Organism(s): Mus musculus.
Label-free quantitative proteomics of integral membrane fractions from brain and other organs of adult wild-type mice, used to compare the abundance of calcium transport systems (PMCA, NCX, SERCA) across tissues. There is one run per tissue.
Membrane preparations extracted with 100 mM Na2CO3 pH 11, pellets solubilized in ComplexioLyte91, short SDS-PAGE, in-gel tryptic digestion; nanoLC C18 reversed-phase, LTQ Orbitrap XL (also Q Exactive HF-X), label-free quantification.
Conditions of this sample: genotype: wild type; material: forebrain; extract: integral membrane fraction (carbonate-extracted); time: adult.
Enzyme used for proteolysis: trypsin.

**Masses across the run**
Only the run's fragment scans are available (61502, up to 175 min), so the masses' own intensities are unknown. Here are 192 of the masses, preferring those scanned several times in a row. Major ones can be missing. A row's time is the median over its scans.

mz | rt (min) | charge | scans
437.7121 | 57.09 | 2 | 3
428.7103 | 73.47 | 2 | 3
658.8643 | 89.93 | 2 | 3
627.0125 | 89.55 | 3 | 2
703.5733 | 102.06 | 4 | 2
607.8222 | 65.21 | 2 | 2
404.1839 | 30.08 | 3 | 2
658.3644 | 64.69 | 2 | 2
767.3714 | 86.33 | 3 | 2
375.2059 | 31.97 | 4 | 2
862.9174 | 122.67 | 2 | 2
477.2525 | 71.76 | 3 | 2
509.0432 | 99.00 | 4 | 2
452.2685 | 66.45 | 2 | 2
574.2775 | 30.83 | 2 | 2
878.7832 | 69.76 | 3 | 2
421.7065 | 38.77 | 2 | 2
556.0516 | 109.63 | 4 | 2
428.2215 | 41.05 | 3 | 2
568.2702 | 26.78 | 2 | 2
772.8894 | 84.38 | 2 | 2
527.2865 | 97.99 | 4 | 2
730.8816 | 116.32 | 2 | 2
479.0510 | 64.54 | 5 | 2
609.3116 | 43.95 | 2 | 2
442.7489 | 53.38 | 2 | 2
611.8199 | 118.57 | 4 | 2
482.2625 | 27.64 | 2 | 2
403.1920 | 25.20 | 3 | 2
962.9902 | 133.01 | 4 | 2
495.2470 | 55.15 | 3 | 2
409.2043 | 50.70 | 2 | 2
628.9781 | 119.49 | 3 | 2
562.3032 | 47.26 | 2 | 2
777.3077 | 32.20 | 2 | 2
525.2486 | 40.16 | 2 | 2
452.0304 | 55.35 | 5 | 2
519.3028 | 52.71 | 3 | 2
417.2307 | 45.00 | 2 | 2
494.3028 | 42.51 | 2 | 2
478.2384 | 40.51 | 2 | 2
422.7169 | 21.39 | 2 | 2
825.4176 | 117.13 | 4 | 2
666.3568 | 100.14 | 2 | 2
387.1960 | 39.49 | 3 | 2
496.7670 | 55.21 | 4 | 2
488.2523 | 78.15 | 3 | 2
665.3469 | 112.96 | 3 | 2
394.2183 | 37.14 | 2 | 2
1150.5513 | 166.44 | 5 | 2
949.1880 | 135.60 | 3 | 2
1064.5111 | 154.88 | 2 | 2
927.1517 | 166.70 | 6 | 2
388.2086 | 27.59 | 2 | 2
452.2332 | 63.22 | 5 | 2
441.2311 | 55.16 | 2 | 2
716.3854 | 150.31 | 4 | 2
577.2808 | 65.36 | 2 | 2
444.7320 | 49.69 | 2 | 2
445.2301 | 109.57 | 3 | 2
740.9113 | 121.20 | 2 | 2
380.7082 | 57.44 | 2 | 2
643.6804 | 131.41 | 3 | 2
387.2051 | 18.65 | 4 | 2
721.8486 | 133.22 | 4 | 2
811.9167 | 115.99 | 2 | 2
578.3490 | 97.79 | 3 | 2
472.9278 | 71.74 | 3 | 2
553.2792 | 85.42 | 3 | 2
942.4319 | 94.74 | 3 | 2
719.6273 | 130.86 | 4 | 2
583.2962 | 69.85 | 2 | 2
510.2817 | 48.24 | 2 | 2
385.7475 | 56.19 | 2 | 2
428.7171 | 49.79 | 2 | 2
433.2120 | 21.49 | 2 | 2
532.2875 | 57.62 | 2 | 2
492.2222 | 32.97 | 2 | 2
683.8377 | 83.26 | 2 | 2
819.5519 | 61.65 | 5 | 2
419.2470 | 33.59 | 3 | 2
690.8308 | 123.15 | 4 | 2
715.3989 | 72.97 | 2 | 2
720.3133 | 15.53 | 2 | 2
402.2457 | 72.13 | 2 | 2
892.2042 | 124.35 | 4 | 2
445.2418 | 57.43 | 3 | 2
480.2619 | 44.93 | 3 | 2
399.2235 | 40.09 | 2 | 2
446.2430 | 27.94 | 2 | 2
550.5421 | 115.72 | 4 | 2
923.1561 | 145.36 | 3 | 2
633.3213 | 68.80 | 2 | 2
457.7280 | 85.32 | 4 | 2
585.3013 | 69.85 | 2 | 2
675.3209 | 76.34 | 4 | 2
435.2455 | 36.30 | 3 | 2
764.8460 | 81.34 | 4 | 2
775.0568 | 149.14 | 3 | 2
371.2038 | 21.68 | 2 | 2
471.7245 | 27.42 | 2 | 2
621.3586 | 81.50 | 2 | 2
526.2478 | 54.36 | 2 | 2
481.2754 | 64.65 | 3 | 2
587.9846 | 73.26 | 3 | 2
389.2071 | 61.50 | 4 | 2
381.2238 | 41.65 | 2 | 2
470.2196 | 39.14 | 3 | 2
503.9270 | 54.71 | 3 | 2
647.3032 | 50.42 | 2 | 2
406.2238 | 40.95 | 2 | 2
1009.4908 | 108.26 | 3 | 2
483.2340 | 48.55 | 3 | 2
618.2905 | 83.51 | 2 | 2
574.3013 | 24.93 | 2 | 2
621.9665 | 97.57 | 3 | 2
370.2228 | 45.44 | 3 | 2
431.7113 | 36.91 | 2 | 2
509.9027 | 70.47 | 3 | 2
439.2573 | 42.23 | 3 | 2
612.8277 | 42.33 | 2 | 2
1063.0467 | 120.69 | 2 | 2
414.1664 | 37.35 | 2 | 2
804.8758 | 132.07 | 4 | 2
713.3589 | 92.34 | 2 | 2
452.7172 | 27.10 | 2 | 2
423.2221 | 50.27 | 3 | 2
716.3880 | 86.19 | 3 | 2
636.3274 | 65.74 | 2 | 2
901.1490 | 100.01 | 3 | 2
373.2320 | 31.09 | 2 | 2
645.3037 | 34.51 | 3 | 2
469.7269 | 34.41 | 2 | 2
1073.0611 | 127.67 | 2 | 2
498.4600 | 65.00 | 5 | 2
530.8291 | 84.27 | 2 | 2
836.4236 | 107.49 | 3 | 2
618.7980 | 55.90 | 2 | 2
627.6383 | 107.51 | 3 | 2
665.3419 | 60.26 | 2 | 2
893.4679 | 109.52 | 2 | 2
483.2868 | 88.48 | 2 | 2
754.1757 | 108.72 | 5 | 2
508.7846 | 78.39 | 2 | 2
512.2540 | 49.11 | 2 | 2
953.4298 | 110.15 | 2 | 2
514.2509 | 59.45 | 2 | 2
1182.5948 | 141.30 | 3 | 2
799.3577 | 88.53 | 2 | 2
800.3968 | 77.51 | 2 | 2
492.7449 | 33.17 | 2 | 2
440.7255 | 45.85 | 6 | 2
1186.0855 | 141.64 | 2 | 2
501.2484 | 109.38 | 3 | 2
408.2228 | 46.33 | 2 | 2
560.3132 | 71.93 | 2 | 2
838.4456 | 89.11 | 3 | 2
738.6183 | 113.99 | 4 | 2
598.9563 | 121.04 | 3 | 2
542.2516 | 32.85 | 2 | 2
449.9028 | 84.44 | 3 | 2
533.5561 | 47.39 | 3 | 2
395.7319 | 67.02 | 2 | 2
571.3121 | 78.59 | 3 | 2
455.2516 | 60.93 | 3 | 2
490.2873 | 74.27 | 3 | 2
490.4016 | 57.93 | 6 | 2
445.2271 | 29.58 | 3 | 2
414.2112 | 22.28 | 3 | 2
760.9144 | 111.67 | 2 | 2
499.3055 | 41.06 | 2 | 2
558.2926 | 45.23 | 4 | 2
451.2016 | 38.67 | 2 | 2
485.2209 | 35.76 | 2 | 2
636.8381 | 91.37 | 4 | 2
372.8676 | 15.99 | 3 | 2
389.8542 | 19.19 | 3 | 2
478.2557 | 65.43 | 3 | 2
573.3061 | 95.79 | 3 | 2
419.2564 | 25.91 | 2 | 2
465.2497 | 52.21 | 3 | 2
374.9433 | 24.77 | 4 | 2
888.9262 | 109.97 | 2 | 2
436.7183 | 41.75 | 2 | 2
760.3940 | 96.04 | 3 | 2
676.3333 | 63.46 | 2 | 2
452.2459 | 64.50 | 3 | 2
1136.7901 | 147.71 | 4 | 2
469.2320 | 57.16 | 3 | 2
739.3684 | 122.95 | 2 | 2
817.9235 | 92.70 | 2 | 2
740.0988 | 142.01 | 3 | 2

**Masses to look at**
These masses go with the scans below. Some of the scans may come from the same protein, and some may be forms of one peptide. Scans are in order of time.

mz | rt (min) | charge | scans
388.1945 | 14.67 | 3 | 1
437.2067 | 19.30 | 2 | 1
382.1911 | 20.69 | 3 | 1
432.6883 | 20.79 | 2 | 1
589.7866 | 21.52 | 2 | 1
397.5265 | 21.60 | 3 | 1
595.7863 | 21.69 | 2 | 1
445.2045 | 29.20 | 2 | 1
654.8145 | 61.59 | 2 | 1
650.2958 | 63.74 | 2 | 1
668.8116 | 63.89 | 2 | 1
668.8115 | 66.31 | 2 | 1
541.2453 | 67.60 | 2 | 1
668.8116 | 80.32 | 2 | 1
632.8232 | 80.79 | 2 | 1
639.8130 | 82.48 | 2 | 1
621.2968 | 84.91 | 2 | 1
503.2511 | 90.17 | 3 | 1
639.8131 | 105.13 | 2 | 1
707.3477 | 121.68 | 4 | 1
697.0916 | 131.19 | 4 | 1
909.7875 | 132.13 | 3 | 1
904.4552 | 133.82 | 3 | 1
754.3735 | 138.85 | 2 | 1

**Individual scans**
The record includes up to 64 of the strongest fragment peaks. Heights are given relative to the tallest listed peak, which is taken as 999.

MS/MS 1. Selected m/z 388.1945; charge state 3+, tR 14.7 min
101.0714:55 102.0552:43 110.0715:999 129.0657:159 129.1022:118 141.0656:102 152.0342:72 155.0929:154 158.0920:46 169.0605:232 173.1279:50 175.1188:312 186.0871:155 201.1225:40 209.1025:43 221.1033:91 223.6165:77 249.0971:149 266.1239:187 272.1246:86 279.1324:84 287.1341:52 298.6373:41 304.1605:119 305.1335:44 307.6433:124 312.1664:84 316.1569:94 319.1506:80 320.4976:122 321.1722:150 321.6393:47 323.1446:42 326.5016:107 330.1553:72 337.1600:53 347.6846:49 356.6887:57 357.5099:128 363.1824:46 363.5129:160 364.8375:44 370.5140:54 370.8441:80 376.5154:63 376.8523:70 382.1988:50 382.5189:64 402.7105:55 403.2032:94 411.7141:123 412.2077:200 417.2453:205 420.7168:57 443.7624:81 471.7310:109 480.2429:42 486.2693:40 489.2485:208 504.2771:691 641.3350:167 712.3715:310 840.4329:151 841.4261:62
Peak annotations: 101.0714 Q immonium | 102.0552 E immonium | 110.0715 H immonium | 158.0920 a(2)+ | 169.0605 b(2)-NH3+ | 173.1279 SL-CO internal | 175.1188 y(1)+ | 186.0871 b(2)+ | 201.1225 SL internal | 209.1025 AH internal | 266.1239 QH internal | 287.1341 y(2)-NH3+ | 304.1605 y(2)+ | 305.1335 b(3)-H2O+ | 312.1664 y(5)-H2O++ | 321.1722 y(5)++ | 321.6393 b(6)-NH3++ | 323.1446 b(3)+ | 326.5016 y(8)+++ | 330.1553 b(6)++ | 337.1600 HQA internal | 347.6846 y(6)-H2O++ | 356.6887 y(6)++ | 382.5189 precursor-NH3+++ | 411.7141 y(7)-H2O++ | 412.2077 y(7)-NH3++ | 417.2453 y(3)+ | 420.7168 y(7)++ | 480.2429 y(8)-H2O++ | 486.2693 y(4)-H2O+ | 489.2485 y(8)++ | 504.2771 y(4)+ | 641.3350 y(5)+ | 712.3715 y(6)+ | 840.4329 y(7)+
Potential peptides:
1. GQHQAHSLER	high, 99%
Source protein: Myelin proteolipid protein (Plp1, P60202)

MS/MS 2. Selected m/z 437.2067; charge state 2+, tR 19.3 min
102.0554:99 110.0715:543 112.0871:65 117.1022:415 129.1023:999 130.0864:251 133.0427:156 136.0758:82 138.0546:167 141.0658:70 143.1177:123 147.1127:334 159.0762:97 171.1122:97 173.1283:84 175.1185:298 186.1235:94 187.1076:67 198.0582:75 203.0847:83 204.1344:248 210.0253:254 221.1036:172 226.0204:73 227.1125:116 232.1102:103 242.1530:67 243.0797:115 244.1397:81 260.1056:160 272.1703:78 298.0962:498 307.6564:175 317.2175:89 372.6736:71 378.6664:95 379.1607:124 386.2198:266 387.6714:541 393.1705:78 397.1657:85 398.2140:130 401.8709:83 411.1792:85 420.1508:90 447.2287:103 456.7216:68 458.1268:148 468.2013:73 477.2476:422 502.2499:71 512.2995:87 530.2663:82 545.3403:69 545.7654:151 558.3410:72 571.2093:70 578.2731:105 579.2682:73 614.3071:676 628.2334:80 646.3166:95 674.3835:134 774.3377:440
Peak annotations: 110.0715 H immonium | 129.1023 y(1)-H2O+ | 130.0864 y(1)-NH3+ | 133.0427 C(cam) immonium | 147.1127 y(1)+ | 186.1235 y(2)-H2O+ | 187.1076 y(2)-NH3+ | 204.1344 y(2)+ | 232.1102 a(2)+ | 260.1056 b(2)+ | 307.6564 y(5)++ | 317.2175 y(3)+ | 387.6714 y(6)++ | 397.1657 b(3)+ | 411.1792 HC(+57.02)L internal | 458.1268 C(+57.02)HC(+57.02) internal | 468.2013 HC(+57.02)LG internal | 477.2476 y(4)+ | 571.2093 C(+57.02)HC(+57.02)L internal | 614.3071 y(5)+ | 774.3377 y(6)+
Potential peptides:
1. VC(+57.02)HC(+57.02)LGK	high, 99%
Source protein: Myelin proteolipid protein (Plp1, P60202)

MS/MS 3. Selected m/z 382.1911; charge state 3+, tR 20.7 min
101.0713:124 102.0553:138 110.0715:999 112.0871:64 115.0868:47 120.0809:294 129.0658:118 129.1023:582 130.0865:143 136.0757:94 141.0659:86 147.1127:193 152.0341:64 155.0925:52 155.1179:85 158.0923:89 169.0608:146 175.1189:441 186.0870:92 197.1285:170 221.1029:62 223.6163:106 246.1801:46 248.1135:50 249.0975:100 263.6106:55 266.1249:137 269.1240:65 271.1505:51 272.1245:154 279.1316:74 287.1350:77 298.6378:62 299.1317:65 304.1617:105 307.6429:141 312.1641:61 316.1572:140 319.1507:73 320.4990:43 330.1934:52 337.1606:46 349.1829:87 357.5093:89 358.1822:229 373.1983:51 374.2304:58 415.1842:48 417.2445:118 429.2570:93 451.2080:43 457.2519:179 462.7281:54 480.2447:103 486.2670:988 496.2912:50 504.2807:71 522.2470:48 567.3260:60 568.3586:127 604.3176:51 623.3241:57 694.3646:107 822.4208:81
Against scan 1, this peptide measures about 18.01 Da lighter. Recurring here: scan 1's b(2)+, y(1)+, y(2)+ and y(3)+. Moved by the same mass, divided by the ion's charge: that scan's y(4)+ to 486.2670, y(5)+ to 623.3241, y(5)++ to 312.1641, y(6)+ to 694.3646, y(7)+ to 822.4208.
Peak annotations: 101.0713 Q immonium | 102.0553 E immonium | 110.0715 H immonium | 112.0871 R-NH3 immonium | 158.0923 a(2)+ | 169.0608 b(2)-NH3+ | 175.1189 y(1)+ | 186.0870 b(2)+ | 266.1249 QH internal | 287.1350 y(2)-NH3+ | 304.1617 y(2)+ | 312.1641 y(5)++ | 320.4990 y(8)+++ | 337.1606 HQA internal | 417.2445 y(3)+ | 451.2080 b(4)+ | 480.2447 y(8)++ | 486.2670 y(4)+ | 522.2470 b(5)+ | 623.3241 y(5)+ | 694.3646 y(6)+ | 822.4208 y(7)+
Potential peptides:
1. GQHQAHS(-18.01)LER	fairly high, 90%
Source protein: Myelin proteolipid protein (Plp1, P60202)

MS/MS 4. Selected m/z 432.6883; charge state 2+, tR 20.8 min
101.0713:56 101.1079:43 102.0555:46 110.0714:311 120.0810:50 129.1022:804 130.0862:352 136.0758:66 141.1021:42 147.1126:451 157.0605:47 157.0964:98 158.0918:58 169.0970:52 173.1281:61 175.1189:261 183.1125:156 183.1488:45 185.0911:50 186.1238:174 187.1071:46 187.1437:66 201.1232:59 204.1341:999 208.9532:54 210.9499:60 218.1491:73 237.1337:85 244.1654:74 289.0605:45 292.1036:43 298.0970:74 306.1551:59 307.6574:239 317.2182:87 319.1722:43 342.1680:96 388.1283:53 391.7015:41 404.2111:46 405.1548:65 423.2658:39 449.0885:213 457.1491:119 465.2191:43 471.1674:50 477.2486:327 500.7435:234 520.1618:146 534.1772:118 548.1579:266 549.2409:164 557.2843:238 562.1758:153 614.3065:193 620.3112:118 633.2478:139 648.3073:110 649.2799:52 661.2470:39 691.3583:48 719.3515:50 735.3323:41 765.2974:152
Against scan 2, this peptide measures about 9.04 Da lighter. Shared peaks include scan 2's y(1)+, y(2)+, y(3)+, y(4)+, y(5)+ and y(5)++. Shifted by that mass: scan 2's b(3)+ to 388.1283, y(6)+ to 765.2974.
Peak annotations: 101.1079 K immonium | 110.0714 H immonium | 129.1022 y(1)-H2O+ | 130.0862 y(1)-NH3+ | 147.1126 y(1)+ | 186.1238 y(2)-H2O+ | 187.1071 y(2)-NH3+ | 204.1341 y(2)+ | 289.0605 C(+47.98)H internal | 298.0970 HC(+57.02) internal | 307.6574 y(5)++ | 317.2182 y(3)+ | 388.1283 b(3)+ | 449.0885 C(+47.98)HC(+57.02) internal | 477.2486 y(4)+ | 520.1618 a(4)+ | 548.1579 b(4)+ | 562.1758 C(+47.98)HC(+57.02)L internal | 614.3065 y(5)+ | 633.2478 a(5)+ | 661.2470 b(5)+ | 765.2974 y(6)+
Potential peptides:
1. VC(+47.98)HC(+57.02)LGK	fairly high, 90%
Source protein: Myelin proteolipid protein (Plp1, P60202)

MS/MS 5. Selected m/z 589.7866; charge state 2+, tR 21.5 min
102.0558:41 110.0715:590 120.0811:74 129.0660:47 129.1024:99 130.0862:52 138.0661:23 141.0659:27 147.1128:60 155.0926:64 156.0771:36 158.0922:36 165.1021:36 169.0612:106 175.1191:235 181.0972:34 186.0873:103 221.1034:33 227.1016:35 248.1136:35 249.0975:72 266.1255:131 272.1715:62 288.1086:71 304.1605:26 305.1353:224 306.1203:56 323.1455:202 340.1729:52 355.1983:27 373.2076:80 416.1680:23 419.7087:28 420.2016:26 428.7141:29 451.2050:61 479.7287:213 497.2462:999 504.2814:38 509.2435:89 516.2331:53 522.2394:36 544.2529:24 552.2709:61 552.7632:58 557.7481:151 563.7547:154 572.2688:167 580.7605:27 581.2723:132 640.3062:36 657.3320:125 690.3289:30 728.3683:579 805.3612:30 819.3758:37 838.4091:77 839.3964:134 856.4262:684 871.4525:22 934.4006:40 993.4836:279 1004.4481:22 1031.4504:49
Against scan 1, this peptide measures about 16.00 Da heavier. The peaks in common include that scan's b(2)+, b(3)+, y(1)+, y(2)+ and y(4)+. Shifted by that mass, divided by the ion's charge: that scan's y(5)+ to 657.3320, y(6)+ to 728.3683, y(7)+ to 856.4262, y(7)++ to 428.7141, y(8)++ to 497.2462.
Peak annotations: 102.0558 E immonium | 110.0715 H immonium | 158.0922 a(2)+ | 169.0612 b(2)-NH3+ | 175.1191 y(1)+ | 186.0873 b(2)+ | 266.1255 QH internal | 304.1605 y(2)+ | 305.1353 b(3)-H2O+ | 306.1203 b(3)-NH3+ | 323.1455 b(3)+ | 419.7087 y(7)-H2O++ | 420.2016 y(7)-NH3++ | 428.7141 y(7)++ | 451.2050 b(4)+ | 497.2462 y(8)++ | 504.2814 y(4)+ | 522.2394 b(5)+ | 552.2709 y(9)-H2O++ | 552.7632 y(9)-NH3++ | 581.2723 precursor-NH3++ | 640.3062 y(5)-NH3+ | 657.3320 y(5)+ | 728.3683 y(6)+ | 838.4091 y(7)-H2O+ | 839.3964 y(7)-NH3+ | 856.4262 y(7)+ | 993.4836 y(8)+ | 1004.4481 b(9)+
Potential peptides:
1. GQHQAH(+15.99)SLER	fairly high, 90%
Source protein: Myelin proteolipid protein (Plp1, P60202)

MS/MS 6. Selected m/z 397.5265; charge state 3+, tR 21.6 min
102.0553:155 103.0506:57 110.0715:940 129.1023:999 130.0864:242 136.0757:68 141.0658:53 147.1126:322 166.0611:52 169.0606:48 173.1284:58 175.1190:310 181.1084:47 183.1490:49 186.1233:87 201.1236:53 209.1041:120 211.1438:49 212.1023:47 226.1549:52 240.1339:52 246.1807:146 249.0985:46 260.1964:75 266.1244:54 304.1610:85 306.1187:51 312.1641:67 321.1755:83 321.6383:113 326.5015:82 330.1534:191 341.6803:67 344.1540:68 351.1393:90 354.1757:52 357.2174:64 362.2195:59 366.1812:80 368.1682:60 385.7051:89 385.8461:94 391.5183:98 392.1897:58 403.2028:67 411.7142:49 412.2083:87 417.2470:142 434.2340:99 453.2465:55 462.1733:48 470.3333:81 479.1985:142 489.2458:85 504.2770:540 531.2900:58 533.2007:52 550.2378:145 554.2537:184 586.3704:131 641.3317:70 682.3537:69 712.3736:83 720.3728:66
Compared with scan 1, this peptide measures about 28.00 Da heavier. Recurring here: scan 1's y(2)+, y(3)+, y(4)+, y(5)+, y(5)++, y(6)+, y(8)++ and y(8)+++. Shifted by that mass, divided by the ion's charge: that scan's b(3)+ to 351.1393, b(6)++ to 344.1540.
Peak annotations: 102.0553 E immonium | 110.0715 H immonium | 175.1190 y(1)+ | 304.1610 y(2)+ | 312.1641 y(5)-H2O++ | 321.1755 y(5)++ | 326.5015 y(8)+++ | 344.1540 b(6)++ | 351.1393 b(3)+ | 391.5183 precursor-H2O+++ | 411.7142 y(7)-H2O++ | 412.2083 y(7)-NH3++ | 417.2470 y(3)+ | 462.1733 b(4)-NH3+ | 479.1985 b(4)+ | 489.2458 y(8)++ | 504.2770 y(4)+ | 533.2007 b(5)-NH3+ | 550.2378 b(5)+ | 641.3317 y(5)+ | 712.3736 y(6)+
Potential peptides:
1. (+27.99)-GQHQAHSLER	fairly high, 85%
Source protein: Myelin proteolipid protein (Plp1, P60202)

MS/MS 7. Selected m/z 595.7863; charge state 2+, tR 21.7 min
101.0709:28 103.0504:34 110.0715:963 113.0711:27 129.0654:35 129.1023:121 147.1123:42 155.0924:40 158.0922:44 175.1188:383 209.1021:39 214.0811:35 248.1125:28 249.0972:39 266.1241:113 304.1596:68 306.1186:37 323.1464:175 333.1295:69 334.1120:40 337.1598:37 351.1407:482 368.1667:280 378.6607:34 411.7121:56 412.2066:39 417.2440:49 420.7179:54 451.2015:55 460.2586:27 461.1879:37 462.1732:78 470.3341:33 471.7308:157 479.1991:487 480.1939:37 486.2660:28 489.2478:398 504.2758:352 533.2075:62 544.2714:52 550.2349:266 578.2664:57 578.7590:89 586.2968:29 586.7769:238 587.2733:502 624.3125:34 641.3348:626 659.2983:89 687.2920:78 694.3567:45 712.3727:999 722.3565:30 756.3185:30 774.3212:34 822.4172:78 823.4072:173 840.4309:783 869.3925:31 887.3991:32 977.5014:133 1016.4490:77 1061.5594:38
The same neutral mass as scan 6, at another charge and at about the same time. Shared peaks include that scan's b(5)+, y(1)+, y(2)+, y(3)+, y(4)+, y(5)+, y(6)+ and y(8)++.
Peak annotations: 101.0709 Q immonium | 110.0715 H immonium | 158.0922 y(1)-NH3+ | 175.1188 y(1)+ | 209.1021 AH internal | 214.0811 b(2)+ | 266.1241 QH internal | 304.1596 y(2)+ | 323.1464 a(3)+ | 333.1295 b(3)-H2O+ | 334.1120 b(3)-NH3+ | 337.1598 HQA internal | 351.1407 b(3)+ | 378.6607 b(7)-H2O++ | 411.7121 y(7)-H2O++ | 412.2066 y(7)-NH3++ | 417.2440 y(3)+ | 420.7179 y(7)++ | 451.2015 a(4)+ | 461.1879 b(4)-H2O+ | 462.1732 b(4)-NH3+ | 479.1991 b(4)+ | 486.2660 y(4)-H2O+ | 489.2478 y(8)++ | 504.2758 y(4)+ | 533.2075 b(5)-NH3+ | 544.2714 y(9)-H2O++ | 550.2349 b(5)+ | 586.7769 precursor-H2O++ | 587.2733 precursor-NH3++ | 624.3125 y(5)-NH3+ | 641.3348 y(5)+ | 659.2983 a(6)+ | 687.2920 b(6)+ | 694.3567 y(6)-H2O+ | 712.3727 y(6)+ | 756.3185 b(7)-H2O+ | 774.3212 b(7)+ | 822.4172 y(7)-H2O+ | 823.4072 y(7)-NH3+ | 840.4309 y(7)+ | 869.3925 b(8)-H2O+ | 887.3991 b(8)+ | 1016.4490 b(9)+
Potential peptides:
1. (+27.99)-GQHQAHSLER	fairly high, 90%
Source protein: Myelin proteolipid protein (Plp1, P60202)

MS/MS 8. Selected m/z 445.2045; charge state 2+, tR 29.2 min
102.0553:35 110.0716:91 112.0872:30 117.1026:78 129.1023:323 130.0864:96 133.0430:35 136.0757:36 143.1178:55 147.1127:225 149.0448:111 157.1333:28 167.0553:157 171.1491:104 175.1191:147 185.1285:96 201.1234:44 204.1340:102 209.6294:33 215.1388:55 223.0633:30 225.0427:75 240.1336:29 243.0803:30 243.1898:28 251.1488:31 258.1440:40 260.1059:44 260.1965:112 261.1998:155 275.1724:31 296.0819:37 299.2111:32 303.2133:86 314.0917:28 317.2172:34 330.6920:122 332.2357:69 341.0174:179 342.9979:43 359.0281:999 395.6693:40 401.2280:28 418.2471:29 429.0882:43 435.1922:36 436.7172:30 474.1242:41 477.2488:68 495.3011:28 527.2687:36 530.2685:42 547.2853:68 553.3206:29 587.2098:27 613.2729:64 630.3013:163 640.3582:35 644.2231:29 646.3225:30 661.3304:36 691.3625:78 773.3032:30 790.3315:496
Compared with scan 2, this peptide measures about 16.00 Da heavier. Shared peaks include that scan's b(2)+, y(1)+, y(2)+, y(3)+ and y(4)+. Shifted by that mass, divided by the ion's charge: that scan's y(5)+ to 630.3013, y(6)+ to 790.3315, y(6)++ to 395.6693.
Peak annotations: 110.0716 H immonium | 129.1023 y(1)-H2O+ | 130.0864 y(1)-NH3+ | 133.0430 C(cam) immonium | 147.1127 y(1)+ | 204.1340 y(2)+ | 260.1059 b(2)+ | 317.2172 y(3)+ | 395.6693 y(6)++ | 474.1242 C(+57.02)H(+15.99)C(+57.02) internal | 477.2488 y(4)+ | 613.2729 y(5)-NH3+ | 630.3013 y(5)+ | 773.3032 y(6)-NH3+ | 790.3315 y(6)+
Potential peptides:
1. VC(+57.02)H(+15.99)C(+57.02)LGK	fairly high, 90%
Source protein: Myelin proteolipid protein (Plp1, P60202)

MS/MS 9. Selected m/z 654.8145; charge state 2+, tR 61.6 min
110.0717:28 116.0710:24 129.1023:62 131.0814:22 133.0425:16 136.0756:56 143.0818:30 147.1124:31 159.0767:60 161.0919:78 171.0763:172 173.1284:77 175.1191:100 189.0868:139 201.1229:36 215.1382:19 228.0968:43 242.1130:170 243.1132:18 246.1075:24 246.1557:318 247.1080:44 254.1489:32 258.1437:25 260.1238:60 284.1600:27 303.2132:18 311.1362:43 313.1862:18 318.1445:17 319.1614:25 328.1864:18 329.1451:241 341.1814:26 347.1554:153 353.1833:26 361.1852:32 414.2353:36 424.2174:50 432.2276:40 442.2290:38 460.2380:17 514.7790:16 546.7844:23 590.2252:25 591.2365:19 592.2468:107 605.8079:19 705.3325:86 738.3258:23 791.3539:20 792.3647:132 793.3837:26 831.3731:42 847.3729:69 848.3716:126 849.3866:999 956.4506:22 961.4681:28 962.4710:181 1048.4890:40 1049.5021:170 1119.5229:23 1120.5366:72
Peak annotations: 131.0814 SA-CO internal | 133.0425 C(cam) immonium | 159.0767 SA internal | 161.0919 a(2)+ | 171.0763 b(2)-H2O+ | 173.1284 SI-CO internal | 175.1191 y(1)+ | 189.0868 b(2)+ | 201.1229 SI internal | 228.0968 SAS-H2O internal | 242.1130 b(3)-H2O+ | 246.1075 SAS internal | 246.1557 y(2)+ | 258.1437 SIG internal | 260.1238 b(3)+ | 319.1614 a(4)+ | 329.1451 b(4)-H2O+ | 347.1554 b(4)+ | 361.1852 y(3)+ | 442.2290 b(5)-H2O+ | 460.2380 b(5)+ | 592.2468 y(5)+ | 705.3325 y(6)+ | 792.3647 y(7)+ | 831.3731 y(8)-H2O+ | 849.3866 y(8)+ | 962.4710 y(9)+ | 1049.5021 y(10)+ | 1120.5366 y(11)+
Potential peptides:
1. TSASIGSLC(+57.02)ADAR	high, 99%
Source protein: Myelin proteolipid protein (Plp1, P60202)

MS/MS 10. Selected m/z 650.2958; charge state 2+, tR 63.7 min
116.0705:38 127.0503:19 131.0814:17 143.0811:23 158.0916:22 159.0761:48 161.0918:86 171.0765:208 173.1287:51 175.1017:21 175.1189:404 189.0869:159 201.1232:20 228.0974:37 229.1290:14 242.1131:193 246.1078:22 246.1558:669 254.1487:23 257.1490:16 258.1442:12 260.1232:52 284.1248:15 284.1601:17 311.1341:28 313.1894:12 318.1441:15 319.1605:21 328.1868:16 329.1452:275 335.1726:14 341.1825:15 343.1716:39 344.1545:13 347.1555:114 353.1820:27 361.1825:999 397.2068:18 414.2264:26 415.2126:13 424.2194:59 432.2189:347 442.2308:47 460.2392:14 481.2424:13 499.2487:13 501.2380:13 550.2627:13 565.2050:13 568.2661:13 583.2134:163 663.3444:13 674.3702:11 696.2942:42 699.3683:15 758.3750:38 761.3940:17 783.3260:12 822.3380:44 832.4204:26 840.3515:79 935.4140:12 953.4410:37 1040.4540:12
Compared with scan 9, this peptide measures about 9.04 Da lighter. Recurring here: scan 9's b(2)+, b(3)+, b(4)+, b(5)+, y(1)+, y(2)+ and y(3)+. Moved by the same mass: that scan's y(5)+ to 583.2134, y(6)+ to 696.2942, y(7)+ to 783.3260, y(8)+ to 840.3515, y(9)+ to 953.4410.
Peak annotations: 131.0814 SA-CO internal | 158.0916 y(1)-NH3+ | 159.0761 SA internal | 161.0918 a(2)+ | 171.0765 b(2)-H2O+ | 173.1287 SI-CO internal | 175.1189 y(1)+ | 189.0869 b(2)+ | 201.1232 SI internal | 228.0974 SAS-H2O internal | 229.1290 y(2)-NH3+ | 242.1131 b(3)-H2O+ | 246.1078 SAS internal | 246.1558 y(2)+ | 258.1442 SIG internal | 260.1232 b(3)+ | 319.1605 a(4)+ | 329.1452 b(4)-H2O+ | 343.1716 y(3)-H2O+ | 344.1545 y(3)-NH3+ | 347.1555 b(4)+ | 361.1825 y(3)+ | 432.2189 y(4)+ | 442.2308 b(5)-H2O+ | 460.2392 b(5)+ | 499.2487 b(6)-H2O+ | 565.2050 y(5)-H2O+ | 583.2134 y(5)+ | 696.2942 y(6)+ | 699.3683 b(8)-H2O+ | 783.3260 y(7)+ | 822.3380 y(8)-H2O+ | 840.3515 y(8)+ | 953.4410 y(9)+
Potential peptides:
1. TSASIGSLC(+47.98)ADAR	fairly high, 90%
Source protein: Myelin proteolipid protein (Plp1, P60202)

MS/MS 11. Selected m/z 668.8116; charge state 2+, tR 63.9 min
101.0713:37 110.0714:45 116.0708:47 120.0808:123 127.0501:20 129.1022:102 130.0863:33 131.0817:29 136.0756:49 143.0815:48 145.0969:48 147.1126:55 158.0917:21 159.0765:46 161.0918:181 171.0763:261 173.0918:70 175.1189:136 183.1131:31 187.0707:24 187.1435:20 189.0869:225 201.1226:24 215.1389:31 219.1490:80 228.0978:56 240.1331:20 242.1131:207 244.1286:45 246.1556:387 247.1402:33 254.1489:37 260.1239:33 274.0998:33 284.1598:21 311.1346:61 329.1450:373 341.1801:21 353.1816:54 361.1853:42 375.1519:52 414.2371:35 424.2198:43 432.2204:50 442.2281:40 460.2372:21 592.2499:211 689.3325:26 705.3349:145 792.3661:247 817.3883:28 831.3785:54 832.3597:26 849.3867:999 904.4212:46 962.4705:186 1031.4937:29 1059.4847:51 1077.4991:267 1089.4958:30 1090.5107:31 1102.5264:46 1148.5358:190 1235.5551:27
Compared with scan 9, the neutral mass is about 27.99 Da heavier. Recurring here: that scan's y(1)+, y(2)+, y(3)+, y(5)+, y(6)+, y(7)+, y(8)+ and y(9)+. Shifted by that mass: that scan's b(4)+ to 375.1519, y(10)+ to 1077.4991, y(11)+ to 1148.5358.
Peak annotations: 131.0817 SA-CO internal | 158.0917 y(1)-NH3+ | 159.0765 SA internal | 161.0918 a(2)+ | 171.0763 b(2)-H2O+ | 175.1189 y(1)+ | 183.1131 SL-H2O internal | 187.0707 AS(+27.99) internal | 189.0869 b(2)+ | 201.1226 SL internal | 242.1131 b(3)-H2O+ | 246.1556 y(2)+ | 260.1239 b(3)+ | 361.1853 y(3)+ | 375.1519 b(4)+ | 432.2204 y(4)+ | 592.2499 y(5)+ | 705.3349 y(6)+ | 792.3661 y(7)+ | 831.3785 y(8)-H2O+ | 832.3597 y(8)-NH3+ | 849.3867 y(8)+ | 962.4705 y(9)+ | 1059.4847 y(10)-H2O+ | 1077.4991 y(10)+ | 1148.5358 y(11)+
Potential peptides:
1. TSAS(+27.99)IGSLC(+57.02)ADAR	fairly high, 90%
Source protein: Myelin proteolipid protein (Plp1, P60202)

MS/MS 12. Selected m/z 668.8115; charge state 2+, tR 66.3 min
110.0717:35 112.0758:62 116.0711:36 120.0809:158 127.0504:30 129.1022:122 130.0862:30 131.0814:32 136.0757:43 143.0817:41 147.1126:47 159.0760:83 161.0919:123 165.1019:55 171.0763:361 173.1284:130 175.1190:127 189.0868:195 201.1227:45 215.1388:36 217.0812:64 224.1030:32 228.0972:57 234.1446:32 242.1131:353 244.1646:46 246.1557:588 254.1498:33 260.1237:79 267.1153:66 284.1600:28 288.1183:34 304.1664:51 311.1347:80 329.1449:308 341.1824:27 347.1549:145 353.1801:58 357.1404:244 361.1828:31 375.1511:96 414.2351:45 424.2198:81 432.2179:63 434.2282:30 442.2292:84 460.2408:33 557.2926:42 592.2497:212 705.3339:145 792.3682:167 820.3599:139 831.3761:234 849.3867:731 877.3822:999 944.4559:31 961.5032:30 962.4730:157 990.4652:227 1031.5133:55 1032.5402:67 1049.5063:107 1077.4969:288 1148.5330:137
Same precursor as scan 11, but 2 min later. A modification may sit on another residue here, which would move the fragments between the two sites. Shared peaks include scan 11's y(1)+, y(2)+, y(3)+, y(4)+, y(5)+, y(6)+, y(10)+ and y(11)+.
Peak annotations: 131.0814 SA-CO internal | 159.0760 SA internal | 161.0919 a(2)+ | 171.0763 b(2)-H2O+ | 173.1284 SI-CO internal | 175.1190 y(1)+ | 189.0868 b(2)+ | 201.1227 SI internal | 242.1131 b(3)-H2O+ | 246.1557 y(2)+ | 260.1237 b(3)+ | 329.1449 b(4)-H2O+ | 347.1549 b(4)+ | 361.1828 y(3)+ | 432.2179 y(4)+ | 442.2292 b(5)-H2O+ | 460.2408 b(5)+ | 592.2497 y(5)+ | 705.3339 y(6)+ | 820.3599 y(7)+ | 877.3822 y(8)+ | 990.4652 y(9)+ | 1077.4969 y(10)+ | 1148.5330 y(11)+
Potential peptides:
1. TSASIGS(+27.99)LC(+57.02)ADAR	fairly high, 85%
Source protein: Myelin proteolipid protein (Plp1, P60202)

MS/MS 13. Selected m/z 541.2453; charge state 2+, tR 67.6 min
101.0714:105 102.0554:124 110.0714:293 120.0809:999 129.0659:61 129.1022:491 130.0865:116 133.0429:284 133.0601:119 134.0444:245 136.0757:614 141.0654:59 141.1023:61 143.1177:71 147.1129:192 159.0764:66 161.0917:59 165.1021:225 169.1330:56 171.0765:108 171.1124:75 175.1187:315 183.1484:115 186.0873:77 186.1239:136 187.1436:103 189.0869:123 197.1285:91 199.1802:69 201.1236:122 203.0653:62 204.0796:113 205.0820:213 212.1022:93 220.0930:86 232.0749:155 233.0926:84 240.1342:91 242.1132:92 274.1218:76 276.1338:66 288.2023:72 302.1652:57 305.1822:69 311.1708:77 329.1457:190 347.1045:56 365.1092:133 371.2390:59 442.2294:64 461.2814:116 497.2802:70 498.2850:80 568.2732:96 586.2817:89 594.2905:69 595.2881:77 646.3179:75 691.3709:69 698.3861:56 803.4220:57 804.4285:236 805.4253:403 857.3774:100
Relative to scan 9, the neutral mass is about 227.14 Da lighter. Recurring here: scan 9's b(2)+. Shifted by that mass: scan 9's y(3)+ to 134.0444 (y(1)+ here), y(5)+ to 365.1092 (y(3)+ here).
Peak annotations: 133.0429 C(cam) immonium | 134.0444 y(1)+ | 161.0917 a(2)+ | 171.0765 b(2)-H2O+ | 189.0869 b(2)+ | 205.0820 y(2)+ | 242.1132 b(3)-H2O+ | 329.1457 b(4)-H2O+ | 347.1045 y(3)-H2O+ | 365.1092 y(3)+ | 442.2294 b(5)-H2O+ | 586.2817 b(7)-H2O+
Potential peptides:
1. TSASIGSLC(+57.02)AD	medium, 80%
Source protein: Myelin proteolipid protein (Plp1, P60202), if the peptide is right

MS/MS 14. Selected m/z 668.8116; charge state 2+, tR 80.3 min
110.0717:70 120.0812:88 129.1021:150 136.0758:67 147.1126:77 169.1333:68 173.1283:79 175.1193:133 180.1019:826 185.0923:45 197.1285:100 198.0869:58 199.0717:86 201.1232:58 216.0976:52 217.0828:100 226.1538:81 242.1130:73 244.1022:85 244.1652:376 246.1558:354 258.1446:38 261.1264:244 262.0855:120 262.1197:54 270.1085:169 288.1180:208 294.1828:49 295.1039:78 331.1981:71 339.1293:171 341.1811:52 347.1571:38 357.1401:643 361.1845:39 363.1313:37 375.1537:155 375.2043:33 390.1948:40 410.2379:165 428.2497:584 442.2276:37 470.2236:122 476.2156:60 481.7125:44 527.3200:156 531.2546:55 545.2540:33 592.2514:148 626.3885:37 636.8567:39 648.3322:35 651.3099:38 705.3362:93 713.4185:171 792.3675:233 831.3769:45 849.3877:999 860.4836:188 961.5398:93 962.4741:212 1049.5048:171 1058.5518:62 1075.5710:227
The same precursor as scan 11, but 16 min later. A modification may sit on another residue here, which would move the fragments between the two sites. The peaks in common include scan 11's y(1)+, y(2)+, y(3)+, y(5)+, y(6)+, y(7)+, y(8)+ and y(9)+.
Peak annotations: 173.1283 SI-CO internal | 175.1193 y(1)+ | 199.0717 b(2)-H2O+ | 201.1232 SI internal | 217.0828 b(2)+ | 246.1558 y(2)+ | 258.1446 SIG internal | 270.1085 b(3)-H2O+ | 288.1180 b(3)+ | 347.1571 a(4)+ | 357.1401 b(4)-H2O+ | 361.1845 y(3)+ | 375.1537 b(4)+ | 470.2236 b(5)-H2O+ | 545.2540 b(6)+ | 592.2514 y(5)+ | 705.3362 y(6)+ | 792.3675 y(7)+ | 831.3769 y(8)-H2O+ | 849.3877 y(8)+ | 962.4741 y(9)+ | 1049.5048 y(10)+
Potential peptides:
1. (+27.99)-TSASIGSLC(+57.02)ADAR	medium, 75%
2. TS(+27.99)ASIGSLC(+57.02)ADAR	very low, 10%
These differ only in where the modification sits.
Source protein: Myelin proteolipid protein (Plp1, P60202)

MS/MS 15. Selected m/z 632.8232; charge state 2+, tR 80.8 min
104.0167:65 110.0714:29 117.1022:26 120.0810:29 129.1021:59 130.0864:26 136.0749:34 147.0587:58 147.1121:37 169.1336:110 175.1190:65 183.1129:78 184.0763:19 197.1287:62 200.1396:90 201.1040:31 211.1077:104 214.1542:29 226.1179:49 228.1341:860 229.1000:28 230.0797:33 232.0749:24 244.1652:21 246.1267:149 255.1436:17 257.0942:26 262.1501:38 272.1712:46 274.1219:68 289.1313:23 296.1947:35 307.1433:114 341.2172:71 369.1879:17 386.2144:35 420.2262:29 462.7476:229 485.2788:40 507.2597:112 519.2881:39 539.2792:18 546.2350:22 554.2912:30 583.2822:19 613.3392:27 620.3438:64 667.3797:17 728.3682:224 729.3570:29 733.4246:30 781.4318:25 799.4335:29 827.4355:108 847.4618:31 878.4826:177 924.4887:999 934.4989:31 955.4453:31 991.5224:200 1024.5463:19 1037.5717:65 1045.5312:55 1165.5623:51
Peak annotations: 129.1021 y(1)-H2O+ | 130.0864 y(1)-NH3+ | 147.1121 y(1)+ | 246.1267 a(2)+ | 274.1219 b(2)+ | 289.1313 y(2)-H2O+ | 307.1433 y(2)+ | 420.2262 y(3)+ | 507.2597 y(4)+ | 583.2822 y(10)++ | 620.3438 y(5)+ | 733.4246 y(6)+ | 847.4618 y(7)+ | 934.4989 y(8)+ | 991.5224 y(9)+ | 1165.5623 y(10)+
Potential peptides:
1. VC(+71.04)GSNLLSIC(+57.02)K	fairly high, 90%
Source protein: Myelin proteolipid protein (Plp1, P60202)

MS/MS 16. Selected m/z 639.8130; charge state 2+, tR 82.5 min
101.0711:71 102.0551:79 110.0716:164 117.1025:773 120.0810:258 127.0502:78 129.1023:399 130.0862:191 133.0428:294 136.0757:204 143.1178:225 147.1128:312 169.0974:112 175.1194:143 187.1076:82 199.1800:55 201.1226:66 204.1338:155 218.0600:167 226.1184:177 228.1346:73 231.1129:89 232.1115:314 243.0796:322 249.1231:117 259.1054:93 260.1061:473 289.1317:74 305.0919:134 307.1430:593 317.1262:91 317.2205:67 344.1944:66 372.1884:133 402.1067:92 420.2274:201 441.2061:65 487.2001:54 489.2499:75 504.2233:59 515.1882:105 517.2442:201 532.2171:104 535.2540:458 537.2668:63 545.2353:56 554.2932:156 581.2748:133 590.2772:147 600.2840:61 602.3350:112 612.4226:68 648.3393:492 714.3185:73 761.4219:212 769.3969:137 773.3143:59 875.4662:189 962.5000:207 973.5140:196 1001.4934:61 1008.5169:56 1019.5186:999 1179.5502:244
Relative to scan 15, the neutral mass is about 13.98 Da heavier. The peaks in common include that scan's y(1)+, y(2)+ and y(3)+. Shifted by that mass, divided by the ion's charge: that scan's y(10)+ to 1179.5502, y(10)++ to 590.2772.
Peak annotations: 129.1023 y(1)-H2O+ | 130.0862 y(1)-NH3+ | 133.0428 C(cam) immonium | 147.1128 y(1)+ | 218.0600 C(+57.02)G internal | 228.1346 NL internal | 232.1115 a(2)+ | 259.1054 GSN internal | 260.1061 b(2)+ | 289.1317 a(3)+ | 305.0919 C(+57.02)GS internal | 307.1430 y(2)+ | 317.1262 b(3)+ | 372.1884 GSNL internal | 420.2274 y(3)+ | 517.2442 y(4)-H2O+ | 535.2540 y(4)+ | 581.2748 y(10)-H2O++ | 590.2772 y(10)++ | 648.3393 y(5)+ | 761.4219 y(6)+ | 875.4662 y(7)+ | 962.5000 y(8)+ | 1019.5186 y(9)+ | 1179.5502 y(10)+
Potential peptides:
1. VC(+57.02)GSNLLS(+27.99)IC(+57.02)K	fairly high, 90%
Source protein: Myelin proteolipid protein (Plp1, P60202)

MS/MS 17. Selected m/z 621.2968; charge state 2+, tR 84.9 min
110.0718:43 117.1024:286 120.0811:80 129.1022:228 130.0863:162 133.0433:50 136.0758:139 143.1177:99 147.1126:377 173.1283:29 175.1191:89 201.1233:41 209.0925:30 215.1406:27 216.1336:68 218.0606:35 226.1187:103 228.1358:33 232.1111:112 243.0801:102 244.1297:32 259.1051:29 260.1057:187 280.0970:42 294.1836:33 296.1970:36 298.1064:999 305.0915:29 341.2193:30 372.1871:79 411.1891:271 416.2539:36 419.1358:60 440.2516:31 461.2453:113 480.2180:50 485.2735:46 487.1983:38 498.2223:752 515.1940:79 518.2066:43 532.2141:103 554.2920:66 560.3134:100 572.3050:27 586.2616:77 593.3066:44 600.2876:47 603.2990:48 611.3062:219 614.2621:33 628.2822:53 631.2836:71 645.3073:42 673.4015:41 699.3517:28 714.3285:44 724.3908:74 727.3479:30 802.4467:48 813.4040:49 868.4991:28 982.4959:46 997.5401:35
Relative to scan 16, the neutral mass is about 37.03 Da lighter. Recurring here: scan 16's b(2)+ and y(1)+. Moved by the same mass: that scan's y(4)+ to 498.2223, y(5)+ to 611.3062, y(6)+ to 724.3908.
Peak annotations: 129.1022 y(1)-H2O+ | 130.0863 y(1)-NH3+ | 133.0433 C(cam) immonium | 147.1126 y(1)+ | 173.1283 LS-CO internal | 201.1233 LS internal | 218.0606 C(+57.02)G internal | 228.1358 NL internal | 232.1111 a(2)+ | 259.1051 GSN internal | 260.1057 b(2)+ | 280.0970 y(2)-H2O+ | 298.1064 y(2)+ | 305.0915 C(+57.02)GS internal | 341.2193 NLL internal | 372.1871 GSNL internal | 411.1891 y(3)+ | 419.1358 C(+57.02)GSN internal | 498.2223 y(4)+ | 518.2066 b(5)+ | 611.3062 y(5)+ | 614.2621 b(6)-NH3+ | 631.2836 b(6)+ | 724.3908 y(6)+ | 727.3479 b(7)-NH3+
Potential peptides:
1. VC(+57.02)GSNLLSIC(+47.98)K	fairly high, 90%
Source protein: Myelin proteolipid protein (Plp1, P60202)

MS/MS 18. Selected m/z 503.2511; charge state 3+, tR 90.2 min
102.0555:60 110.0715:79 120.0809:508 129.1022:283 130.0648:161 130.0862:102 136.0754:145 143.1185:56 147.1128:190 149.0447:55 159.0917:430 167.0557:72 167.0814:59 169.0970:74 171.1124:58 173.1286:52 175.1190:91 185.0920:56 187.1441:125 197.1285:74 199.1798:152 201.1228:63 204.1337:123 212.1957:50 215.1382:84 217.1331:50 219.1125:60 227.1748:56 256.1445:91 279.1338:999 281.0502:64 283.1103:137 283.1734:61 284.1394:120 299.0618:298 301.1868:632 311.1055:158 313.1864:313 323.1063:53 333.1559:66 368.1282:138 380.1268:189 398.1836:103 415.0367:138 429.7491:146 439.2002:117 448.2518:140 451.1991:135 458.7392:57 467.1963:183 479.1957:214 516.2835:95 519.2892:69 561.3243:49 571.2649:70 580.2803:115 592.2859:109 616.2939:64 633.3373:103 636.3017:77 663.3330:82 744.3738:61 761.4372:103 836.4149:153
Peak annotations: 120.0809 F immonium | 129.1022 y(1)-H2O+ | 130.0862 y(1)-NH3+ | 136.0754 Y immonium | 147.1128 y(1)+ | 159.0917 W immonium | 204.1337 y(2)+ | 301.1868 y(3)+ | 323.1063 b(2)+ | 333.1559 NAF internal | 380.1268 b(3)+ | 398.1836 PWN internal | 448.2518 y(4)+ | 451.1991 a(4)+ | 458.7392 y(8)++ | 479.1957 b(4)+ | 519.2892 y(5)+ | 592.2859 b(5)+ | 633.3373 y(6)+
Potential peptides:
1. (+27.99)-MYGVLPWNAFPGK	fairly high, 85%
Source protein: Myelin proteolipid protein (Plp1, P60202)

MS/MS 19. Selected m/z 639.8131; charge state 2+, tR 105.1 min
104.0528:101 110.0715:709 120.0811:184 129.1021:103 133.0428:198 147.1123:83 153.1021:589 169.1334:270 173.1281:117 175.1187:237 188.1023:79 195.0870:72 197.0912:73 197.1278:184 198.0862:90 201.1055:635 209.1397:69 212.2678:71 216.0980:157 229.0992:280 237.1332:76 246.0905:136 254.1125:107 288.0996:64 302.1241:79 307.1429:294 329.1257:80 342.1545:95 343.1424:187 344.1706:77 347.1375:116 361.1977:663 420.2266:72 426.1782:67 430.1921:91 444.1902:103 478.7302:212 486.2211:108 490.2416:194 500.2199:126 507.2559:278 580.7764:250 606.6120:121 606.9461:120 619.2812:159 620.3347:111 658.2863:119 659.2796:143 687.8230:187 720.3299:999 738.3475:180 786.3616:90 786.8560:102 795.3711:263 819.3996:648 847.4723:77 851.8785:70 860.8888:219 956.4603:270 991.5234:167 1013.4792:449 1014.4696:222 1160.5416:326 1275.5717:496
Peak annotations: 129.1021 y(1)-H2O+ | 133.0428 C(cam) immonium | 147.1123 y(1)+ | 288.0996 b(2)+ | 307.1429 y(2)+ | 420.2266 y(3)+ | 507.2559 y(4)+ | 620.3347 y(5)+ | 659.2796 b(6)+ | 847.4723 y(7)+ | 991.5234 y(9)+
Potential peptides:
1. (+27.99)-VC(+57.02)GSNLLSIC(+57.02)K	low, 40%
Source protein: Myelin proteolipid protein (Plp1, P60202), if the peptide is right

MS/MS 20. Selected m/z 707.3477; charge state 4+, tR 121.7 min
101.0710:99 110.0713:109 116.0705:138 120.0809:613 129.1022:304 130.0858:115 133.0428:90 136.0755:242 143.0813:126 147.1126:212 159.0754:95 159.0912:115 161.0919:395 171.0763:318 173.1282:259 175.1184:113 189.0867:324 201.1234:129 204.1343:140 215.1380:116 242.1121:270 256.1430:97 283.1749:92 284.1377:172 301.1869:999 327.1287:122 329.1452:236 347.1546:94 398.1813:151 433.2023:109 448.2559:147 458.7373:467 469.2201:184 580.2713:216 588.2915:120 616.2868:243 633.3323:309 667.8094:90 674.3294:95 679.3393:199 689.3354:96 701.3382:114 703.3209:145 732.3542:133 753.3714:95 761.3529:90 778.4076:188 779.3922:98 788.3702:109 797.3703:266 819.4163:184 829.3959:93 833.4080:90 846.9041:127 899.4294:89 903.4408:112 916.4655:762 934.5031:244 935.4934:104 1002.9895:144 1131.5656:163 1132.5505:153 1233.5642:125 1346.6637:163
Peak annotations: 120.0809 F immonium | 129.1022 y(1)-H2O+ | 130.0858 y(1)-NH3+ | 133.0428 C(cam) immonium | 136.0755 Y immonium | 147.1126 y(1)+ | 159.0754 SA internal | 159.0912 W immonium | 161.0919 a(2)+ | 171.0763 b(2)-H2O+ | 173.1282 SI-CO internal | 189.0867 b(2)+ | 201.1234 SI internal | 204.1343 y(2)+ | 242.1121 b(3)-H2O+ | 256.1430 PW-CO internal | 283.1749 y(3)-H2O+ | 284.1377 PW internal | 301.1869 y(3)+ | 329.1452 b(4)-H2O+ | 347.1546 b(4)+ | 398.1813 PWN internal | 448.2559 y(4)+ | 458.7373 y(8)++ | 469.2201 PWNA internal | 616.2868 PWNAF internal | 633.3323 y(6)+ | 819.4163 y(7)+ | 916.4655 y(8)+
Potential peptides:
1. TSASIGSLC(+57.02)AD(+57.02)ARMYGVLPWNAFPGK	very low, 25%
2. TSASIGSLC(+57.02)ADARM(+57.02)YGVLPWNAFPGK	very low, 5%
These differ only in where the modification sits.
Source protein: Myelin proteolipid protein (Plp1, P60202), if the peptide is right

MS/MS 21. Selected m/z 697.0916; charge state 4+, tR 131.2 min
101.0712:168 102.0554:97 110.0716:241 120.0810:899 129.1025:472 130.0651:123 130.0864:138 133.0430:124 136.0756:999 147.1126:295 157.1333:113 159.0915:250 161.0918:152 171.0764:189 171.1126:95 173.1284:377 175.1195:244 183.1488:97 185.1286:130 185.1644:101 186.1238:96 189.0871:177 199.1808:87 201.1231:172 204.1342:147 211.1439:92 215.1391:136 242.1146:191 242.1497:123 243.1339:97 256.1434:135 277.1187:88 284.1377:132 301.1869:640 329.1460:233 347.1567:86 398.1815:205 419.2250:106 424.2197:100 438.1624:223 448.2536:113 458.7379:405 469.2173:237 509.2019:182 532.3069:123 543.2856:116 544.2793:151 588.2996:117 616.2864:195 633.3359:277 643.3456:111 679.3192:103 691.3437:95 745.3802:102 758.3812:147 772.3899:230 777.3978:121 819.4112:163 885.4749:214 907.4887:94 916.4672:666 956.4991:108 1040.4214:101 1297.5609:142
Relative to scan 18, the neutral mass is about 1277.61 Da heavier. The peaks in common include scan 18's y(1)+, y(2)+, y(3)+, y(4)+, y(6)+ and y(8)++.
Peak annotations: 120.0810 F immonium | 129.1025 y(1)-H2O+ | 130.0864 y(1)-NH3+ | 133.0430 C(cam) immonium | 136.0756 Y immonium | 147.1126 y(1)+ | 159.0915 W immonium | 161.0918 a(2)+ | 171.0764 b(2)-H2O+ | 171.1126 IG internal | 173.1284 SI-CO internal | 183.1488 LP-CO internal | 186.1238 y(2)-H2O+ | 189.0871 b(2)+ | 201.1231 SI internal | 204.1342 y(2)+ | 211.1439 LP internal | 242.1146 b(3)-H2O+ | 256.1434 PW-CO internal | 284.1377 PW internal | 301.1869 y(3)+ | 329.1460 b(4)-H2O+ | 347.1567 b(4)+ | 398.1815 PWN internal | 448.2536 y(4)+ | 458.7379 y(8)++ | 469.2173 PWNA internal | 616.2864 PWNAF internal | 633.3359 y(6)+ | 819.4112 y(7)+ | 916.4672 y(8)+
Potential peptides:
1. TSASIGSLC(+57.02)ADARM(+15.99)YGVLPWNAFPGK	fairly high, 90%
Source protein: Myelin proteolipid protein (Plp1, P60202)

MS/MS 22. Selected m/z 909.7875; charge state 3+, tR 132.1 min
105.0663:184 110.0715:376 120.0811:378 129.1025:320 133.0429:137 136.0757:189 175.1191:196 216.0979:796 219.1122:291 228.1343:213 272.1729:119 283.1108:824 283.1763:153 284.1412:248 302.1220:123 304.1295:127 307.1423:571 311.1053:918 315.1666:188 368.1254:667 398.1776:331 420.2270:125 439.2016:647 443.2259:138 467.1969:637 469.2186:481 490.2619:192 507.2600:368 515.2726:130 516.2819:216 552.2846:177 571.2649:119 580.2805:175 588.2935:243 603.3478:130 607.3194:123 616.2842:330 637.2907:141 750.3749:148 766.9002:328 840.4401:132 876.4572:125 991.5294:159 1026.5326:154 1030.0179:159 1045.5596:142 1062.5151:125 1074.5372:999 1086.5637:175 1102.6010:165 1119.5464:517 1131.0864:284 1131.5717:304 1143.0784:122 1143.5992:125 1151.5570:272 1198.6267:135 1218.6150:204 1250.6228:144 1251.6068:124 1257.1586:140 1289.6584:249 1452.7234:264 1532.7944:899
Relative to scan 15, this peptide measures about 1462.71 Da heavier. The peaks in common include scan 15's y(2)+, y(3)+, y(4)+ and y(9)+.
Peak annotations: 120.0811 F immonium | 129.1025 y(1)-H2O+ | 133.0429 C(cam) immonium | 136.0757 Y immonium | 219.1122 AF internal | 228.1343 NL internal | 283.1108 a(2)+ | 283.1763 PGK internal | 284.1412 PW internal | 304.1295 b(3)-CH4SO+ | 307.1423 y(2)+ | 311.1053 b(2)+ | 315.1666 SNL internal | 368.1254 b(3)+ | 420.2270 y(3)+ | 439.2016 a(4)+ | 467.1969 b(4)+ | 469.2186 PWNA internal | 507.2600 y(4)+ | 516.2819 b(5)-CH4SO+ | 552.2846 a(5)+ | 580.2805 b(5)+ | 616.2842 PWNAF internal | 766.9002 y(14)++ | 840.4401 y(15)++ | 991.5294 y(9)+ | 1074.5372 y(19)++ | 1131.0864 y(20)++ | 1151.5570 y(10)+ | 1250.6228 y(11)+ | 1532.7944 y(14)+
Potential peptides:
1. M(+15.99)YGVLPWNAFPGKVC(+57.02)GSNLLSIC(+57.02)K	high, 99%
Source protein: Myelin proteolipid protein (Plp1, P60202)

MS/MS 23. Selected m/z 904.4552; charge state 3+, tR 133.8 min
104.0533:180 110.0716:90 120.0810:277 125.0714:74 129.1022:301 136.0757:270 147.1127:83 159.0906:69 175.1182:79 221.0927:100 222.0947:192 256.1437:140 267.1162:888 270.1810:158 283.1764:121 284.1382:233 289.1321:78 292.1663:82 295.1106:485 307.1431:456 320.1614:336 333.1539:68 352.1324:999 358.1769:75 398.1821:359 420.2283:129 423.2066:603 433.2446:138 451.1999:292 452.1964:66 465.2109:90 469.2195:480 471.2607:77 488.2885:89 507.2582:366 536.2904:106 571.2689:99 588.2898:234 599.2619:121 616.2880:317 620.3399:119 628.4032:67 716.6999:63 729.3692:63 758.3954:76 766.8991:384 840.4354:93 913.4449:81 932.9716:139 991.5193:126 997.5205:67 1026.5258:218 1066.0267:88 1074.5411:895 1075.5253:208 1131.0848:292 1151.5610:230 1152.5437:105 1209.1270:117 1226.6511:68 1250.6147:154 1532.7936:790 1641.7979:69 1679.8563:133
Compared with scan 22, the neutral mass is about 16.00 Da lighter. The peaks in common include scan 22's y(9)+, y(10)+, y(11)+, y(14)+, y(14)++, y(15)++, y(19)++ and y(20)++. Moved by the same mass: scan 22's b(2)+ to 295.1106, b(3)+ to 352.1324, b(4)+ to 451.1999.
Peak annotations: 104.0533 M immonium | 120.0810 F immonium | 129.1022 y(1)-H2O+ | 136.0757 Y immonium | 147.1127 y(1)+ | 159.0906 W immonium | 221.0927 YG internal | 256.1437 PW-CO internal | 267.1162 a(2)+ | 270.1810 GVL internal | 283.1764 PGK internal | 284.1382 PW internal | 289.1321 y(2)-H2O+ | 295.1106 b(2)+ | 307.1431 y(2)+ | 320.1614 YGV internal | 333.1539 NAF internal | 352.1324 b(3)+ | 398.1821 PWN internal | 420.2283 y(3)+ | 423.2066 a(4)+ | 433.2446 YGVL internal | 451.1999 b(4)+ | 469.2195 PWNA internal | 507.2582 y(4)+ | 616.2880 PWNAF internal | 620.3399 y(5)+ | 766.8991 y(14)++ | 840.4354 y(15)++ | 932.9716 y(17)++ | 991.5193 y(9)+ | 1066.0267 y(19)-NH3++ | 1074.5411 y(19)++ | 1131.0848 y(20)++ | 1151.5610 y(10)+ | 1209.1270 y(22)++ | 1250.6147 y(11)+ | 1532.7936 y(14)+ | 1679.8563 y(15)+
Potential peptides:
1. MYGVLPWNAFPGKVC(+57.02)GSNLLSIC(+57.02)K	high, 99%
Source protein: Myelin proteolipid protein (Plp1, P60202)

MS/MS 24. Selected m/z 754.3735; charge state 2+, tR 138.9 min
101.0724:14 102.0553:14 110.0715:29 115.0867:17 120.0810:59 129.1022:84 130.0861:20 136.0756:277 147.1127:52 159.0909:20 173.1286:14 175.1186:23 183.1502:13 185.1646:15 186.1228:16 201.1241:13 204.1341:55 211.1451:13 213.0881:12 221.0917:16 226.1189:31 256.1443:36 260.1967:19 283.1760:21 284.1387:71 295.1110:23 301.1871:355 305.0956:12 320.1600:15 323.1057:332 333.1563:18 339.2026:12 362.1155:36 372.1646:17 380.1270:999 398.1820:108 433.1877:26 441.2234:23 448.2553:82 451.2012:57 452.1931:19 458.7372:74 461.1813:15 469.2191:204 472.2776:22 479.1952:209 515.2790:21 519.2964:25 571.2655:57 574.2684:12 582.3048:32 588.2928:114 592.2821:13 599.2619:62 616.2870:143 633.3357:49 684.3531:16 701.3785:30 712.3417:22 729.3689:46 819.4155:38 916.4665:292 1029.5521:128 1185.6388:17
The same neutral mass as scan 18, at another charge, but 49 min later. Recurring here: scan 18's b(5)+, y(1)+, y(2)+, y(3)+, y(4)+, y(5)+, y(6)+ and y(8)++.
Peak annotations: 120.0810 F immonium | 129.1022 y(1)-H2O+ | 130.0861 y(1)-NH3+ | 136.0756 Y immonium | 147.1127 y(1)+ | 159.0909 W immonium | 183.1502 LP-CO internal | 186.1228 y(2)-H2O+ | 204.1341 y(2)+ | 211.1451 LP internal | 221.0917 YG internal | 256.1443 PW-CO internal | 283.1760 y(3)-H2O+ | 284.1387 PW internal | 295.1110 a(2)+ | 301.1871 y(3)+ | 305.0956 b(2)-H2O+ | 320.1600 YGV internal | 323.1057 b(2)+ | 333.1563 NAF internal | 362.1155 b(3)-H2O+ | 372.1646 WNA internal | 380.1270 b(3)+ | 398.1820 PWN internal | 448.2553 y(4)+ | 451.2012 a(4)+ | 458.7372 y(8)++ | 461.1813 b(4)-H2O+ | 469.2191 PWNA internal | 479.1952 b(4)+ | 515.2790 y(9)++ | 519.2964 y(5)+ | 574.2684 b(5)-H2O+ | 592.2821 b(5)+ | 616.2870 PWNAF internal | 633.3357 y(6)+ | 819.4155 y(7)+ | 916.4665 y(8)+ | 1029.5521 y(9)+ | 1185.6388 y(11)+
Potential peptides:
1. (+27.99)-MYGVLPWNAFPGK	medium, 75%
Source protein: Myelin proteolipid protein (Plp1, P60202), if the peptide is right

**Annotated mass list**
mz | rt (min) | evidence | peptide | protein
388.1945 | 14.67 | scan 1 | GQHQAHSLER | Plp1
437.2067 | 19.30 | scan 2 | VC(+57.02)HC(+57.02)LGK | Plp1
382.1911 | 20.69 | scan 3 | GQHQAHS(-18.01)LER | Plp1
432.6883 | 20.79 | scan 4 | VC(+47.98)HC(+57.02)LGK | Plp1
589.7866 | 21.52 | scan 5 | GQHQAH(+15.99)SLER | Plp1
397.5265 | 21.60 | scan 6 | (+27.99)-GQHQAHSLER | Plp1
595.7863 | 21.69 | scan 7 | (+27.99)-GQHQAHSLER | Plp1
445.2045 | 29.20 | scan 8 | VC(+57.02)H(+15.99)C(+57.02)LGK | Plp1
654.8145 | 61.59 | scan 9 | TSASIGSLC(+57.02)ADAR | Plp1
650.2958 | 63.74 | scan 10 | TSASIGSLC(+47.98)ADAR | Plp1
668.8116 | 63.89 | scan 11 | TSAS(+27.99)IGSLC(+57.02)ADAR | Plp1
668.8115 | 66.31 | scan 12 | TSASIGS(+27.99)LC(+57.02)ADAR | Plp1
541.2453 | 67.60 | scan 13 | TSASIGSLC(+57.02)AD (uncertain) | Plp1, if the peptide is right
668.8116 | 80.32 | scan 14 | (+27.99)-TSASIGSLC(+57.02)ADAR (site uncertain) | Plp1
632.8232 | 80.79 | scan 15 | VC(+71.04)GSNLLSIC(+57.02)K | Plp1
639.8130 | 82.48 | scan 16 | VC(+57.02)GSNLLS(+27.99)IC(+57.02)K | Plp1
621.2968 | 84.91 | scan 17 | VC(+57.02)GSNLLSIC(+47.98)K | Plp1
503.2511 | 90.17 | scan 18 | (+27.99)-MYGVLPWNAFPGK | Plp1
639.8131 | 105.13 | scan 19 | (+27.99)-VC(+57.02)GSNLLSIC(+57.02)K (only a guess) | Plp1, if the peptide is right
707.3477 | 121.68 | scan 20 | TSASIGSLC(+57.02)AD(+57.02)ARMYGVLPWNAFPGK (only a guess) | Plp1, if the peptide is right
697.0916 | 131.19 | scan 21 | TSASIGSLC(+57.02)ADARM(+15.99)YGVLPWNAFPGK | Plp1
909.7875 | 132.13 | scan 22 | M(+15.99)YGVLPWNAFPGKVC(+57.02)GSNLLSIC(+57.02)K | Plp1
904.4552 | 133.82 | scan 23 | MYGVLPWNAFPGKVC(+57.02)GSNLLSIC(+57.02)K | Plp1
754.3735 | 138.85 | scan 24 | (+27.99)-MYGVLPWNAFPGK (uncertain) | Plp1, if the peptide is right

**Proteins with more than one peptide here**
- Scans 1, 2, 3, 4, 5, 6, 7, 8, 9, 10, 11, 12, 14, 15, 16, 17, 18, 21, 22 and 23: 7 peptides of Myelin proteolipid protein (Plp1, P60202). These scans cover residues 128-144 and 193-229 of its 277 residues. Scans 13, 19, 20 and 24 may belong here too.